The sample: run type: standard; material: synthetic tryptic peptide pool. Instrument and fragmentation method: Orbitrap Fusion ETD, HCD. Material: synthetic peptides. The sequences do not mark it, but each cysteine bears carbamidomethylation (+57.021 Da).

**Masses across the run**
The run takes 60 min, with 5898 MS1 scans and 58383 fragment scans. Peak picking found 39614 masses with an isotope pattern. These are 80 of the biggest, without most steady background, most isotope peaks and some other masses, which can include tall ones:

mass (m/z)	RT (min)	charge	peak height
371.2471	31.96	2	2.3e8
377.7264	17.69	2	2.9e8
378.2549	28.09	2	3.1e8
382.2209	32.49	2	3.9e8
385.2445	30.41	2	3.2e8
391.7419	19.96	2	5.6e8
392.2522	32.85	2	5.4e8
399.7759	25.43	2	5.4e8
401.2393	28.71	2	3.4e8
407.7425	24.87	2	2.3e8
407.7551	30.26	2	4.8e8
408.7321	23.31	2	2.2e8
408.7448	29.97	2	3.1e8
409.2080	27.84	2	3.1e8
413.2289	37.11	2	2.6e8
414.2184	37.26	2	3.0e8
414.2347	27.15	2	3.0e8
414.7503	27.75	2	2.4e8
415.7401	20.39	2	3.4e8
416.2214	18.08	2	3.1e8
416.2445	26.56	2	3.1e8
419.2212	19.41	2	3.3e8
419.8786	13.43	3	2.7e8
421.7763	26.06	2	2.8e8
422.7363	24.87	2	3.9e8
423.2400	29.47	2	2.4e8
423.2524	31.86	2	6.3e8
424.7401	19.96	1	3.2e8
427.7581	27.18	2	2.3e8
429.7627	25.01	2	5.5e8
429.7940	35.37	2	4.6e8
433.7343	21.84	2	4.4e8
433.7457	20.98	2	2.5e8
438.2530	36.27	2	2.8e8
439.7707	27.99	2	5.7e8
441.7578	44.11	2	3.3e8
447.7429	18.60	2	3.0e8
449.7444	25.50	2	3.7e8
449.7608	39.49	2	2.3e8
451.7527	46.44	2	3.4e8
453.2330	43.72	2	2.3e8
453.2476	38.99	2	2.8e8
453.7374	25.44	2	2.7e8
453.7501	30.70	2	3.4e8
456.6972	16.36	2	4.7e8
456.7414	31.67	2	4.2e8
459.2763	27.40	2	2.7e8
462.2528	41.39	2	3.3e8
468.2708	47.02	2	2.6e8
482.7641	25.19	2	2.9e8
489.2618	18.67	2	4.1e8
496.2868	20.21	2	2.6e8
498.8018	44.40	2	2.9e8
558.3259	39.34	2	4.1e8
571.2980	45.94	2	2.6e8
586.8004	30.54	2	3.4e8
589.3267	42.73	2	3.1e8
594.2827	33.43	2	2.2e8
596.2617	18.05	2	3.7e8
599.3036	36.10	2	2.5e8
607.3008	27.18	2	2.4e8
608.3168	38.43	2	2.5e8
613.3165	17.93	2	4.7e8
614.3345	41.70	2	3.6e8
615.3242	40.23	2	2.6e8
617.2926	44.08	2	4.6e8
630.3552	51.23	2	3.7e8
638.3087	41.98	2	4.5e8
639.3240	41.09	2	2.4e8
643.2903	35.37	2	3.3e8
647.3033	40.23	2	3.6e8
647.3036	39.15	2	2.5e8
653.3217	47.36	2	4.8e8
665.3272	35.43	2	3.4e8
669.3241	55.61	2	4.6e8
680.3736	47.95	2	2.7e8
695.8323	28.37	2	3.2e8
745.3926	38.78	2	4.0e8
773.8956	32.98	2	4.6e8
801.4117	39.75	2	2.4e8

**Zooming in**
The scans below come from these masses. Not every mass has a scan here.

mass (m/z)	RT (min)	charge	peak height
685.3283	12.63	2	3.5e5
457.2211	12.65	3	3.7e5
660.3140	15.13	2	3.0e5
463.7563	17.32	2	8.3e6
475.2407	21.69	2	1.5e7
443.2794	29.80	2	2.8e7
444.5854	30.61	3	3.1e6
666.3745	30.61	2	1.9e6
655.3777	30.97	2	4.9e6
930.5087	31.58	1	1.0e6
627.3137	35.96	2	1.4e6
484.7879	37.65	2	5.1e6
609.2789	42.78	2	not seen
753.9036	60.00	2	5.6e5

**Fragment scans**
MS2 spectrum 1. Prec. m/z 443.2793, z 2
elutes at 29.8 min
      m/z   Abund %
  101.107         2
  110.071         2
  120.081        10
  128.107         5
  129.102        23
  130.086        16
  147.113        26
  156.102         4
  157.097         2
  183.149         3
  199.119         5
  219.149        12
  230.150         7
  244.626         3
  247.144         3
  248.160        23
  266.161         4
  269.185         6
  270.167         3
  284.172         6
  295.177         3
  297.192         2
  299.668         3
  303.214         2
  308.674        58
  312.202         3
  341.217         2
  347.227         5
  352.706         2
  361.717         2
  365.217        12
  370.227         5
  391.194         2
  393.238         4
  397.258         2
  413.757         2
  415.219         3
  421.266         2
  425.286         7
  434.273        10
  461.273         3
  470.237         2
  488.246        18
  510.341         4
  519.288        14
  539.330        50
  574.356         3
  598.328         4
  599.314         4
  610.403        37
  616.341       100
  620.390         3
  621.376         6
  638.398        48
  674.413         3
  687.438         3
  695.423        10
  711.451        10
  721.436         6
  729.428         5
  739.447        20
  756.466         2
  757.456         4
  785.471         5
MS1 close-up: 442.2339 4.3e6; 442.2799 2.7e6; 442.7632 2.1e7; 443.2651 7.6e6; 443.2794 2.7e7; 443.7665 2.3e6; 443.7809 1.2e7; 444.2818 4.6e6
Best candidate: [+42.0106]-RILNVTK
Probability correct: 0.45
Other contenders: [+42.0106]-RIINVTK, probability 0.45
I/L variants: identical fragment masses.
Fragment assignments (best match):
* 101.107 = imm K
* 129.102 = y1-H2O
* 130.086 = y1-NH3
* 147.113 = y1
* 199.119 = b1
* 230.150 = y2-H2O
* 248.160 = y2
* 270.167 = b4^2
* 295.177 = b2-NH3
* 312.202 = b2
* 341.217 = internal-ILN
* 347.227 = y3
* 361.717 = b6-NH3^2
* 370.227 = b6^2
* 425.286 = b3
* 434.273 = prec-H2O^2
* 461.273 = y4
* 539.330 = b4
* 574.356 = y5
* 610.403 = a5
* 620.390 = b5-H2O
* 621.376 = b5-NH3
* 638.398 = b5
* 687.438 = y6
* 711.451 = a6
* 721.436 = b6-H2O
* 739.447 = b6

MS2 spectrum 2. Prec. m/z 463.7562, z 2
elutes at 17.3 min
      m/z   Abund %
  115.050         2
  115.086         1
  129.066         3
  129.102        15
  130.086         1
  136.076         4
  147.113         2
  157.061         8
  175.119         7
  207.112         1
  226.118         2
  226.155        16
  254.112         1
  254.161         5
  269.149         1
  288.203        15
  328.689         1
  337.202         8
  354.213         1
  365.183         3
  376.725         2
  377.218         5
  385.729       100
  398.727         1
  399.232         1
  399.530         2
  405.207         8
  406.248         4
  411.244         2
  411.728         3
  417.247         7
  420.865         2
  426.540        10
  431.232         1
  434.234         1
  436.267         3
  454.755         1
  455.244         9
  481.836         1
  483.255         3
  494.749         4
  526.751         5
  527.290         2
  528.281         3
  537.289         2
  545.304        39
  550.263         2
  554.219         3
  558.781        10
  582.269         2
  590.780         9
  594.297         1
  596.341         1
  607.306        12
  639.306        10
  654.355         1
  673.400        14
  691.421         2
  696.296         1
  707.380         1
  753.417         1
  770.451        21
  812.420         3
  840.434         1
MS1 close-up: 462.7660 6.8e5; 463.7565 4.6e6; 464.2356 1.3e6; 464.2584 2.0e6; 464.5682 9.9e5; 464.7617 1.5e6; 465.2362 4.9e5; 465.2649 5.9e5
Best candidate: [+42.0106]-NPKQELR
Probability correct: 0.90
Fragment assignments:
* 129.066 = a1
* 157.061 = b1
* 175.119 = y1
* 226.118 = a2
* 226.155 = internal-PK
* 254.112 = b2
* 288.203 = y2
* 328.689 = y5-NH3^2
* 337.202 = y5^2
* 354.213 = a3
* 365.183 = b3-NH3
* 376.725 = y6-H2O^2
* 377.218 = y6-NH3^2
* 385.729 = y6^2
* 399.232 = y3-H2O
* 417.247 = y3
* 454.755 = prec-H2O^2
* 455.244 = prec-NH3^2
* 483.255 = internal-PKQE
* 527.290 = y4-H2O
* 528.281 = y4-NH3
* 545.304 = y4
* 596.341 = internal-PKQEL
* 639.306 = b5
* 673.400 = y5
* 753.417 = y6-NH3
* 770.451 = y6

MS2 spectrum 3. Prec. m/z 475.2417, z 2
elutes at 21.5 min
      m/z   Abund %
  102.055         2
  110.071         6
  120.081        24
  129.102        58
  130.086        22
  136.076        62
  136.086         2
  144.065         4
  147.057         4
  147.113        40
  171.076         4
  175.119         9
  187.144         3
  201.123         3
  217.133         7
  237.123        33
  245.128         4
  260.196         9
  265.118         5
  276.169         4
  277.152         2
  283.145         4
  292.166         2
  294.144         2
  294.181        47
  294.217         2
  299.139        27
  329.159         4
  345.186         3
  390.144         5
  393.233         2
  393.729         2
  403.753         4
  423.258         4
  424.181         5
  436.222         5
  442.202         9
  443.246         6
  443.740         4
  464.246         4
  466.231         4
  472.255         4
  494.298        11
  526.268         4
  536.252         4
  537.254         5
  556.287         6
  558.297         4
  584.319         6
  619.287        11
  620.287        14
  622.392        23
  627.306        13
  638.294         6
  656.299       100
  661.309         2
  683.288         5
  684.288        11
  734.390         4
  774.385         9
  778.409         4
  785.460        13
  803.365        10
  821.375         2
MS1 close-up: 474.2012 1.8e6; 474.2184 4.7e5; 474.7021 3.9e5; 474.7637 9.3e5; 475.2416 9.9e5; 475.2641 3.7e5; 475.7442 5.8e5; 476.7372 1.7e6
Best candidate: [+42.0106]-QRDVDFK
Probability correct: 0.85
Other contenders: anything else, probability 0.15
Fragment assignments:
* 120.081 = imm F
* 129.102 = y1-H2O
* 130.086 = y1-NH3
* 147.113 = y1
* 171.076 = b1
* 276.169 = y2-H2O
* 277.152 = y2-NH3
* 294.181 = y2
* 442.202 = b3
* 466.231 = prec-H2O^2
* 638.294 = b5-H2O
* 656.299 = b5
* 803.365 = b6

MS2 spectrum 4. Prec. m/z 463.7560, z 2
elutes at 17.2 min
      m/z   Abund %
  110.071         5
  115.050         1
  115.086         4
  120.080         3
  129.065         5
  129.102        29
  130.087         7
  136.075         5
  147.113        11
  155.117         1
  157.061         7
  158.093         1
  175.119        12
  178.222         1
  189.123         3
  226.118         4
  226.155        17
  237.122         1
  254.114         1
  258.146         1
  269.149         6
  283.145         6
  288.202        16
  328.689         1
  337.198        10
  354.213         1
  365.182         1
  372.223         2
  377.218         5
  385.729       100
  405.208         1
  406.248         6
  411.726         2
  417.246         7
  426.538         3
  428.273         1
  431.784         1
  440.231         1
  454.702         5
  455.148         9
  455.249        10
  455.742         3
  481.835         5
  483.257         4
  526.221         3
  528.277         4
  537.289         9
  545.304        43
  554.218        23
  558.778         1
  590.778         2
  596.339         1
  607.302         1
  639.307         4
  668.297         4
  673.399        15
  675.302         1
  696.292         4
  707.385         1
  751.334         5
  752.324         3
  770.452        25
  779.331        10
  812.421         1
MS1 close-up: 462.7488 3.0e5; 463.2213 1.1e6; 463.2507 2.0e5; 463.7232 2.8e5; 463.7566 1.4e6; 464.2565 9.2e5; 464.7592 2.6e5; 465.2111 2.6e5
The same precursor as scan 2 and at about the same time. Recurring here: scan 2's b5, y1, y2, y3, y4, y5, y6 and y6^2.
Best candidate: [+42.0106]-NPKQELR
Probability correct: 0.90
Fragment assignments:
* 129.065 = a1
* 157.061 = b1
* 158.093 = y1-NH3
* 175.119 = y1
* 226.118 = a2
* 226.155 = internal-PK
* 254.114 = b2
* 288.202 = y2
* 328.689 = y5-NH3^2
* 354.213 = a3
* 365.182 = b3-NH3
* 377.218 = y6-NH3^2
* 385.729 = y6^2
* 417.246 = y3
* 483.257 = internal-PKQE
* 528.277 = y4-NH3
* 545.304 = y4
* 596.339 = internal-PKQEL
* 639.307 = b5
* 673.399 = y5
* 770.452 = y6

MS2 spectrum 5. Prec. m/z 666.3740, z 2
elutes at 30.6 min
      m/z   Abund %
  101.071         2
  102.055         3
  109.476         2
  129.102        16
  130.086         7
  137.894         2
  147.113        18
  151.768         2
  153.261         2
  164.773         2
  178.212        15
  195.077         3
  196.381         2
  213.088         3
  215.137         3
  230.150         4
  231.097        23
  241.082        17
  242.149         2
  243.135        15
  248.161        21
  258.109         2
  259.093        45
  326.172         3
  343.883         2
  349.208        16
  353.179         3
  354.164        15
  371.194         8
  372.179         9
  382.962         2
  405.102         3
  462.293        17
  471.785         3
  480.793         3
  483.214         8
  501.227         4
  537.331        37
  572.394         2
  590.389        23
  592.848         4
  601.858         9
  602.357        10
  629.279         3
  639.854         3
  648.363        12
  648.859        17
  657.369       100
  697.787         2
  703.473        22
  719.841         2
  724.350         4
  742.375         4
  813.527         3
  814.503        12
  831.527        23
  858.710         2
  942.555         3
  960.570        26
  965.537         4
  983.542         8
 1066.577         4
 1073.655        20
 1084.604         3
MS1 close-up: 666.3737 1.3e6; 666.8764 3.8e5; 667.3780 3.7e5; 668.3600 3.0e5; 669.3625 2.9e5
Best candidate: EELEQLKLTTK
Probability correct: 0.99
Fragment assignments:
* 101.071 = imm Q
* 102.055 = a1
* 129.102 = y1-H2O
* 130.086 = y1-NH3
* 147.113 = y1
* 215.137 = internal-LT
* 230.150 = y2-H2O
* 231.097 = a2
* 241.082 = b2-H2O
* 242.149 = internal-QL
* 243.135 = internal-EL
* 248.161 = y2
* 258.109 = internal-EQ
* 259.093 = b2
* 349.208 = y3
* 354.164 = b3-H2O
* 371.194 = internal-LEQ
* 372.179 = b3
* 462.293 = y4
* 471.785 = y8-H2O^2
* 480.793 = y8^2
* 483.214 = b4-H2O
* 501.227 = b4
* 537.331 = y9^2
* 590.389 = y5
* 592.848 = y10-H2O^2
* 601.858 = y10^2
* 602.357 = y10^2 isotope
* 629.279 = b5
* 657.369 = prec-H2O^2
* 703.473 = y6
* 724.350 = b6-H2O
* 742.375 = b6
* 813.527 = y7-H2O
* 814.503 = y7-NH3
* 831.527 = y7
* 942.555 = y8-H2O
* 960.570 = y8
* 965.537 = b8-H2O
* 983.542 = b8
* 1066.577 = b9-H2O
* 1073.655 = y9
* 1084.604 = b9

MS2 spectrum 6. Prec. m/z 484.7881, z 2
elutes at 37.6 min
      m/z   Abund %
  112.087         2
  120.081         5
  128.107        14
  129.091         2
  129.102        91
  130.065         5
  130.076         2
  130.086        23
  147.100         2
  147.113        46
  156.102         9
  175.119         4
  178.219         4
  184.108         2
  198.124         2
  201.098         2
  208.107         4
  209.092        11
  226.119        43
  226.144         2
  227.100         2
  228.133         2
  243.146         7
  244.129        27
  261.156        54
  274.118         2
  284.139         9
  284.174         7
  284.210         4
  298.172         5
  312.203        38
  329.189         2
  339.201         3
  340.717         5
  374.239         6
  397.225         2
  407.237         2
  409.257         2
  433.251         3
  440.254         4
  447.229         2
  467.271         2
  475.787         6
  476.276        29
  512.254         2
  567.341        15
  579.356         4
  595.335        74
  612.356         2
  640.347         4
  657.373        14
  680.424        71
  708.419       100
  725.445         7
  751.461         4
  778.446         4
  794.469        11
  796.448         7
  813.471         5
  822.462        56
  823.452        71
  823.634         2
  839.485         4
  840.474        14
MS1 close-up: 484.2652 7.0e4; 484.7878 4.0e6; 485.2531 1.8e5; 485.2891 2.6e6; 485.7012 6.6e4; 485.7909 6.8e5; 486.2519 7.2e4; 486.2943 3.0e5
Best candidate: [+42.0106]-IRPWINK
Probability correct: 0.85
Other contenders: anything else, probability 0.15
Fragment assignments:
* 112.087 = imm R-NH3
* 128.107 = a1
* 129.102 = y1-H2O
* 130.086 = y1-NH3
* 147.113 = y1
* 156.102 = b1
* 228.133 = internal-IN
* 243.146 = y2-H2O
* 244.129 = y2-NH3
* 261.156 = y2
* 284.139 = internal-PW
* 284.210 = a2
* 298.172 = b4^2
* 312.203 = b2
* 329.189 = y5^2
* 374.239 = y3
* 397.225 = internal-PWI
* 407.237 = y6^2
* 409.257 = b3
* 475.787 = prec-H2O^2
* 476.276 = prec-NH3^2
* 567.341 = a4
* 595.335 = b4
* 640.347 = y5-NH3
* 657.373 = y5
* 680.424 = a5
* 708.419 = b5
* 794.469 = a6
* 796.448 = y6-NH3
* 813.471 = y6
* 822.462 = b6

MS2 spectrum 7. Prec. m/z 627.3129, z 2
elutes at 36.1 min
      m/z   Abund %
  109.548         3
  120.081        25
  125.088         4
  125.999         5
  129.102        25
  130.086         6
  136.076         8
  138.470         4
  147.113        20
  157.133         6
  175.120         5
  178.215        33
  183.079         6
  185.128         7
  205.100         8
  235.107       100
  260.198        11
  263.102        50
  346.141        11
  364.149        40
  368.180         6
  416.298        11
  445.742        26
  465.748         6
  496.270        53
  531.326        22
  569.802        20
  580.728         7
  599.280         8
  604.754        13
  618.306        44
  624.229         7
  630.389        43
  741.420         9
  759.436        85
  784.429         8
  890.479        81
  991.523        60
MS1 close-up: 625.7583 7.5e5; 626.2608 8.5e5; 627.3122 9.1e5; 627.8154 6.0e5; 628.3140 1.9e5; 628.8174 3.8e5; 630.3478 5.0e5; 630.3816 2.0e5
Best candidate: DFTMEVDRLK
Probability correct: 0.99
Fragment assignments:
* 120.081 = imm F
* 129.102 = y1-H2O
* 130.086 = y1-NH3
* 147.113 = y1
* 235.107 = a2
* 260.198 = y2
* 263.102 = b2
* 346.141 = b3-H2O
* 364.149 = b3
* 416.298 = y3
* 445.742 = y7^2
* 496.270 = y8^2
* 531.326 = y4
* 569.802 = y9^2
* 618.306 = prec-H2O^2
* 624.229 = b5
* 630.389 = y5
* 741.420 = y6-H2O
* 759.436 = y6
* 890.479 = y7
* 991.523 = y8

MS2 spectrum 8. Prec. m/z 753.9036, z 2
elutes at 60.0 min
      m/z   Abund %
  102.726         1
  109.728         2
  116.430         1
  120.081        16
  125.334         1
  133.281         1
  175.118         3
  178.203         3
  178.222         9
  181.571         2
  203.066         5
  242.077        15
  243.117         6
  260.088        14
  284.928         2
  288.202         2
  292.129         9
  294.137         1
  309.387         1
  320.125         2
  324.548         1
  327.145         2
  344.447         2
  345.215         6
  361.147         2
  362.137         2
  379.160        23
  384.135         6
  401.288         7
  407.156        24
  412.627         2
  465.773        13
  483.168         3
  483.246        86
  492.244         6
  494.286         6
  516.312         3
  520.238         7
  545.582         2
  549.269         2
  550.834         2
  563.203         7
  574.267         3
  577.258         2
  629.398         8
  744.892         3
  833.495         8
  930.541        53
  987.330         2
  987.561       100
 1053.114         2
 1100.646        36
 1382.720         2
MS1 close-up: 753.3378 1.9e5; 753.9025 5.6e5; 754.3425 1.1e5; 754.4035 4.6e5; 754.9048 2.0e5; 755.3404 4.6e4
Best candidate: DSGFLGPGFIDLLR
Probability correct: 0.99
Fragment assignments:
* 120.081 = imm F
* 175.118 = y1
* 203.066 = b2
* 242.077 = b3-H2O
* 260.088 = b3
* 288.202 = y2
* 292.129 = internal-SGF
* 379.160 = a4
* 401.288 = y3
* 407.156 = b4
* 465.773 = y8^2
* 492.244 = a5
* 494.286 = y9^2
* 516.312 = y4
* 520.238 = b5
* 549.269 = a6
* 577.258 = b6
* 629.398 = y5
* 744.892 = prec-H2O^2
* 833.495 = y7
* 930.541 = y8
* 987.561 = y9
* 1100.646 = y10

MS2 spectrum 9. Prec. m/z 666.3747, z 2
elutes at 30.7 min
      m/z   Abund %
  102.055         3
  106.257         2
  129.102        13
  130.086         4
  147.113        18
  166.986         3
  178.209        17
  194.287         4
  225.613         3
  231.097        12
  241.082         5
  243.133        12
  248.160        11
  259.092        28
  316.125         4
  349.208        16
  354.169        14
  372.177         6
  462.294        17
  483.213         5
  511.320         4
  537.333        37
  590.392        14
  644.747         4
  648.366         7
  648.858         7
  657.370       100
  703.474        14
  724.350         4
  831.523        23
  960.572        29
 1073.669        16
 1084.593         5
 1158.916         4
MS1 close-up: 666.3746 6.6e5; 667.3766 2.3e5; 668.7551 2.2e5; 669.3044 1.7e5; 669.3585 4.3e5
Same precursor as scan 5 and at about the same time. Recurring here: scan 5's y3, y4, y5, y6, y7, y8, y9 and y9^2.
Best candidate: EELEQLKLTTK
Probability correct: 0.99
Fragment assignments:
* 102.055 = a1
* 129.102 = y1-H2O
* 130.086 = y1-NH3
* 147.113 = y1
* 231.097 = a2
* 241.082 = b2-H2O
* 243.133 = internal-EL
* 248.160 = y2
* 259.092 = b2
* 349.208 = y3
* 354.169 = b3-H2O
* 372.177 = b3
* 462.294 = y4
* 483.213 = b4-H2O
* 537.333 = y9^2
* 590.392 = y5
* 657.370 = prec-H2O^2
* 703.474 = y6
* 724.350 = b6-H2O
* 831.523 = y7
* 960.572 = y8
* 1073.669 = y9
* 1084.593 = b9

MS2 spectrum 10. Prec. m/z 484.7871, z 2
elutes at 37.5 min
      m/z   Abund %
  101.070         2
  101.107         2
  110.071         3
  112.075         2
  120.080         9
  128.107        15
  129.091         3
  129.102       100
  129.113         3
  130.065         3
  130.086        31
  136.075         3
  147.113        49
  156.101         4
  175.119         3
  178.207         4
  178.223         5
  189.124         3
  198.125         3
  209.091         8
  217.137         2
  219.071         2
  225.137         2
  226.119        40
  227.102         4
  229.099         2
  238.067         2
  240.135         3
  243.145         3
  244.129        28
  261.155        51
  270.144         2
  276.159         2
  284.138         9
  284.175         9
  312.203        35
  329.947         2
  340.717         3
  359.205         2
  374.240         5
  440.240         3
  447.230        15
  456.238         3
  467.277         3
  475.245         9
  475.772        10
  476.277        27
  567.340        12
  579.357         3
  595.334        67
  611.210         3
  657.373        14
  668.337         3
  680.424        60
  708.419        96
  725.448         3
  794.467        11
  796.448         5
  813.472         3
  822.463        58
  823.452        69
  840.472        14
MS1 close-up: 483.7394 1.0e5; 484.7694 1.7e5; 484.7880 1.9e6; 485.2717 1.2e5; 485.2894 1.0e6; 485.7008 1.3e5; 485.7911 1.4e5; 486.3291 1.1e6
The same precursor as scan 6 and at about the same time. Shared peaks include that scan's b4, b5, b6, y1, y2, y3, y5 and y6.
Best candidate: [+42.0106]-IRPWINK
Probability correct: 0.85
Other contenders: anything else, probability 0.15
Fragment assignments:
* 101.107 = imm K
* 128.107 = a1
* 129.102 = y1-H2O
* 129.113 = imm R
* 130.086 = y1-NH3
* 147.113 = y1
* 156.101 = b1
* 243.145 = y2-H2O
* 244.129 = y2-NH3
* 261.155 = y2
* 284.138 = internal-PW
* 312.203 = b2
* 374.240 = y3
* 440.240 = internal-RPW
* 476.277 = prec-NH3^2
* 567.340 = a4
* 595.334 = b4
* 657.373 = y5
* 680.424 = a5
* 708.419 = b5
* 794.467 = a6
* 796.448 = y6-NH3
* 813.472 = y6
* 822.463 = b6

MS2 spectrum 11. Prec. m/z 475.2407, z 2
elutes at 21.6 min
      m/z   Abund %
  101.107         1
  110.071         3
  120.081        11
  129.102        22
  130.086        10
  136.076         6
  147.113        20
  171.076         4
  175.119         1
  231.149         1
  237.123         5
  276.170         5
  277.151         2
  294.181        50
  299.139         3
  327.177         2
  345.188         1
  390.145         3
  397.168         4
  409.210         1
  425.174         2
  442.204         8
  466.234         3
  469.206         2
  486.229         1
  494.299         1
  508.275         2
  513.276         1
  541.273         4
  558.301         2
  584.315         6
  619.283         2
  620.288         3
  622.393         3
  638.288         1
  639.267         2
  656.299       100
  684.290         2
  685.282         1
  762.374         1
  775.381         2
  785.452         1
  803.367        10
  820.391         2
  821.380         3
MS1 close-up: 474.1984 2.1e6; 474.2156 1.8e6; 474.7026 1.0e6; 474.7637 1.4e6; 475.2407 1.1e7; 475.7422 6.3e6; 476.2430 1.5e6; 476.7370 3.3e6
The same precursor as scan 3 and at about the same time. Shared peaks include scan 3's b1, b3, b5, b6, y1 and y2.
Best candidate: [+42.0106]-QRDVDFK
Probability correct: 0.85
Other contenders: anything else, probability 0.15
Fragment assignments:
* 101.107 = imm K
* 120.081 = imm F
* 129.102 = y1-H2O
* 130.086 = y1-NH3
* 147.113 = y1
* 171.076 = b1
* 276.170 = y2-H2O
* 277.151 = y2-NH3
* 294.181 = y2
* 327.177 = b2
* 409.210 = y3
* 425.174 = b3-NH3
* 442.204 = b3
* 466.234 = prec-H2O^2
* 486.229 = internal-RDVD
* 508.275 = y4
* 513.276 = a4
* 541.273 = b4
* 638.288 = b5-H2O
* 639.267 = b5-NH3
* 656.299 = b5
* 762.374 = y6-NH3
* 803.367 = b6

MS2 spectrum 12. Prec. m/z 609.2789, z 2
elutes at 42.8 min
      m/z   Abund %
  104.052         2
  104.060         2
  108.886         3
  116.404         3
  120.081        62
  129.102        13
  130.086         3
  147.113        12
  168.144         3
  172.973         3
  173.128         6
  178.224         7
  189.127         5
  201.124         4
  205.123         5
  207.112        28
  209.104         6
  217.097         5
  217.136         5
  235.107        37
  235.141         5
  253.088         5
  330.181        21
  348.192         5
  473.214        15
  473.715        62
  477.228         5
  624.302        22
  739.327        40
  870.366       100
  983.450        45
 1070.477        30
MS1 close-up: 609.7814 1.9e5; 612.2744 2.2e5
Best candidate: FSIMDFNSEK
Probability correct: 0.99
Fragment assignments:
* 104.052 = imm M
* 120.081 = imm F
* 129.102 = y1-H2O
* 130.086 = y1-NH3
* 147.113 = y1
* 173.128 = internal-SI-CO
* 201.124 = internal-SI
* 207.112 = a2
* 217.097 = b2-H2O
* 235.107 = b2
* 330.181 = b3-H2O
* 348.192 = b3
* 477.228 = y4
* 624.302 = y5
* 739.327 = y6
* 870.366 = y7
* 983.450 = y8
* 1070.477 = y9

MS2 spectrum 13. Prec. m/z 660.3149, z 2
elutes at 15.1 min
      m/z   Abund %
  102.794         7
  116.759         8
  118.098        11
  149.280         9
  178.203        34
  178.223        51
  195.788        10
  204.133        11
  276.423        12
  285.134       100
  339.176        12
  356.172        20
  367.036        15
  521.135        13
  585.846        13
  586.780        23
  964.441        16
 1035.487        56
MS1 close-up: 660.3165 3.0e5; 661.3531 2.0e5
Best candidate: FHAQSESETVGK
Probability correct: 0.90
Fragment assignments:
* 204.133 = y2
* 285.134 = b2
* 356.172 = b3
* 586.780 = y11^2
* 964.441 = y9
* 1035.487 = y10

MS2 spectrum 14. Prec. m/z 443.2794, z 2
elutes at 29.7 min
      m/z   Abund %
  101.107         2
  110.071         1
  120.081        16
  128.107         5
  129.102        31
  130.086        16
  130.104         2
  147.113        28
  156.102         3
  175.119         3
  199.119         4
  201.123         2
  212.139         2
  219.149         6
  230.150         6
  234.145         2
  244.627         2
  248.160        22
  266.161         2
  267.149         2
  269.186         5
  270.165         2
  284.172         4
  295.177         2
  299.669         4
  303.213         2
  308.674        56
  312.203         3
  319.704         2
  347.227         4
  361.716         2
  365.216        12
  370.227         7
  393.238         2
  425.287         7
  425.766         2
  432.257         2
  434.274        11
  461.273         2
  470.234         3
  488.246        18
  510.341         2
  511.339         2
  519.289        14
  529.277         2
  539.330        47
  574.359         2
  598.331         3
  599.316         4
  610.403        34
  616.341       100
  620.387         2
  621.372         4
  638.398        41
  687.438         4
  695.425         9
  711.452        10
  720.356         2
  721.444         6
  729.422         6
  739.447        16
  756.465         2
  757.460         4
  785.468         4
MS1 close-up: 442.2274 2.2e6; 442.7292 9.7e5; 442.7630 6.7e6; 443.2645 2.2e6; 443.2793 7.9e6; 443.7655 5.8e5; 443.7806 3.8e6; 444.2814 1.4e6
Best candidate: [+42.0106]-RILNVTK
Probability correct: 0.45
Other contenders: [+42.0106]-RIINVTK, probability 0.45; anything else, probability 0.10
I/L variants: identical fragment masses.
Fragment assignments (best match):
* 101.107 = imm K
* 129.102 = y1-H2O
* 130.086 = y1-NH3
* 130.104 = y1-H2O isotope
* 147.113 = y1
* 199.119 = b1
* 230.150 = y2-H2O
* 248.160 = y2
* 270.165 = b4^2
* 295.177 = b2-NH3
* 312.203 = b2
* 319.704 = b5^2
* 347.227 = y3
* 361.716 = b6-NH3^2
* 370.227 = b6^2
* 425.287 = b3
* 434.274 = prec-H2O^2
* 461.273 = y4
* 511.339 = a4
* 539.330 = b4
* 574.359 = y5
* 610.403 = a5
* 620.387 = b5-H2O
* 621.372 = b5-NH3
* 638.398 = b5
* 687.438 = y6
* 711.452 = a6
* 739.447 = b6

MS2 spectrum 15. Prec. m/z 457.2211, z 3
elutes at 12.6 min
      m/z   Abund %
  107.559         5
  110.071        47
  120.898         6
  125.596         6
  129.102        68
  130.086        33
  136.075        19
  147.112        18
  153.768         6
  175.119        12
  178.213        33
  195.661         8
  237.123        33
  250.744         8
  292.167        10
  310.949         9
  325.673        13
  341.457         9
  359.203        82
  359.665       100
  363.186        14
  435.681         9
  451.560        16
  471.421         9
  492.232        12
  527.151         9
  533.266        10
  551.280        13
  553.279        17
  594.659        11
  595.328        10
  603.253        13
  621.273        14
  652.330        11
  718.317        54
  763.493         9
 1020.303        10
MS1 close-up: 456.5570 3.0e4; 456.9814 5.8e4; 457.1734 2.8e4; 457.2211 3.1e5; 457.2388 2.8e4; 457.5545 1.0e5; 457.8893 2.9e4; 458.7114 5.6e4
Best candidate: YKTTGTPEESEK
Probability correct: 0.99
Fragment assignments:
* 129.102 = y1-H2O
* 130.086 = y1-NH3
* 136.075 = imm Y
* 147.112 = y1
* 292.167 = b2
* 359.665 = y6^2
* 363.186 = y3
* 492.232 = y4
* 533.266 = b5-H2O
* 551.280 = b5
* 603.253 = y5-H2O
* 621.273 = y5
* 652.330 = b6
* 718.317 = y6

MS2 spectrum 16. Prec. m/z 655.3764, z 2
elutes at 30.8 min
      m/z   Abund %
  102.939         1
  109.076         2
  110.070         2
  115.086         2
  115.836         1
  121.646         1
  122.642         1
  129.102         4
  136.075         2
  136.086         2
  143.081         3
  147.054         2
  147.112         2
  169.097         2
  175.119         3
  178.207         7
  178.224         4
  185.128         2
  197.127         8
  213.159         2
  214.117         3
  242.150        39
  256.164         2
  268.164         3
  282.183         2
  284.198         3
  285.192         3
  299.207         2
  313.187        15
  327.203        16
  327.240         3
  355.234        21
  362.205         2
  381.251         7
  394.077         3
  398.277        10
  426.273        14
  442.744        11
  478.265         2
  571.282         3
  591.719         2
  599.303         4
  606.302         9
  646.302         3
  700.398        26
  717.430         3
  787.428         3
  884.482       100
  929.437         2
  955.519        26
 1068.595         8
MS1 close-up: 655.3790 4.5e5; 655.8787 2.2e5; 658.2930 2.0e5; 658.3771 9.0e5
Best candidate: AAVLAPSPGALQSK
Probability correct: 0.99
Fragment assignments:
* 115.086 = a2
* 129.102 = y1-H2O
* 143.081 = b2
* 147.112 = y1
* 169.097 = internal-AP
* 185.128 = internal-LA
* 213.159 = internal-VL
* 242.150 = b3
* 282.183 = internal-LAP
* 284.198 = internal-AVL
* 313.187 = internal-ALQ
* 327.240 = a4
* 355.234 = b4
* 362.205 = y3
* 381.251 = internal-VLAP
* 398.277 = a5
* 426.273 = b5
* 442.744 = y9^2
* 478.265 = y10^2
* 700.398 = y7
* 787.428 = y8
* 884.482 = y9
* 955.519 = y10
* 1068.595 = y11

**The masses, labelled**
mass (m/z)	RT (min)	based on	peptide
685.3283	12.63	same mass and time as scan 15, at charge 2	YKTTGTPEESEK
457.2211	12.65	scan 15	YKTTGTPEESEK
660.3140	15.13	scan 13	FHAQSESETVGK
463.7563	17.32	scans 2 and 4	[+42.0106]-NPKQELR
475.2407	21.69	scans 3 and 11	[+42.0106]-QRDVDFK
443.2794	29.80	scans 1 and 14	[+42.0106]-RILNVTK (I or L uncertain)
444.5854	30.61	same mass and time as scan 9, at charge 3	EELEQLKLTTK
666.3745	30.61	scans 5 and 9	EELEQLKLTTK
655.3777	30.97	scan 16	AAVLAPSPGALQSK
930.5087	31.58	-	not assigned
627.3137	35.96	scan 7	DFTMEVDRLK
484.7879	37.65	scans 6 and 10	[+42.0106]-IRPWINK
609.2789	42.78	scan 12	FSIMDFNSEK
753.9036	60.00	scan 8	DSGFLGPGFIDLLR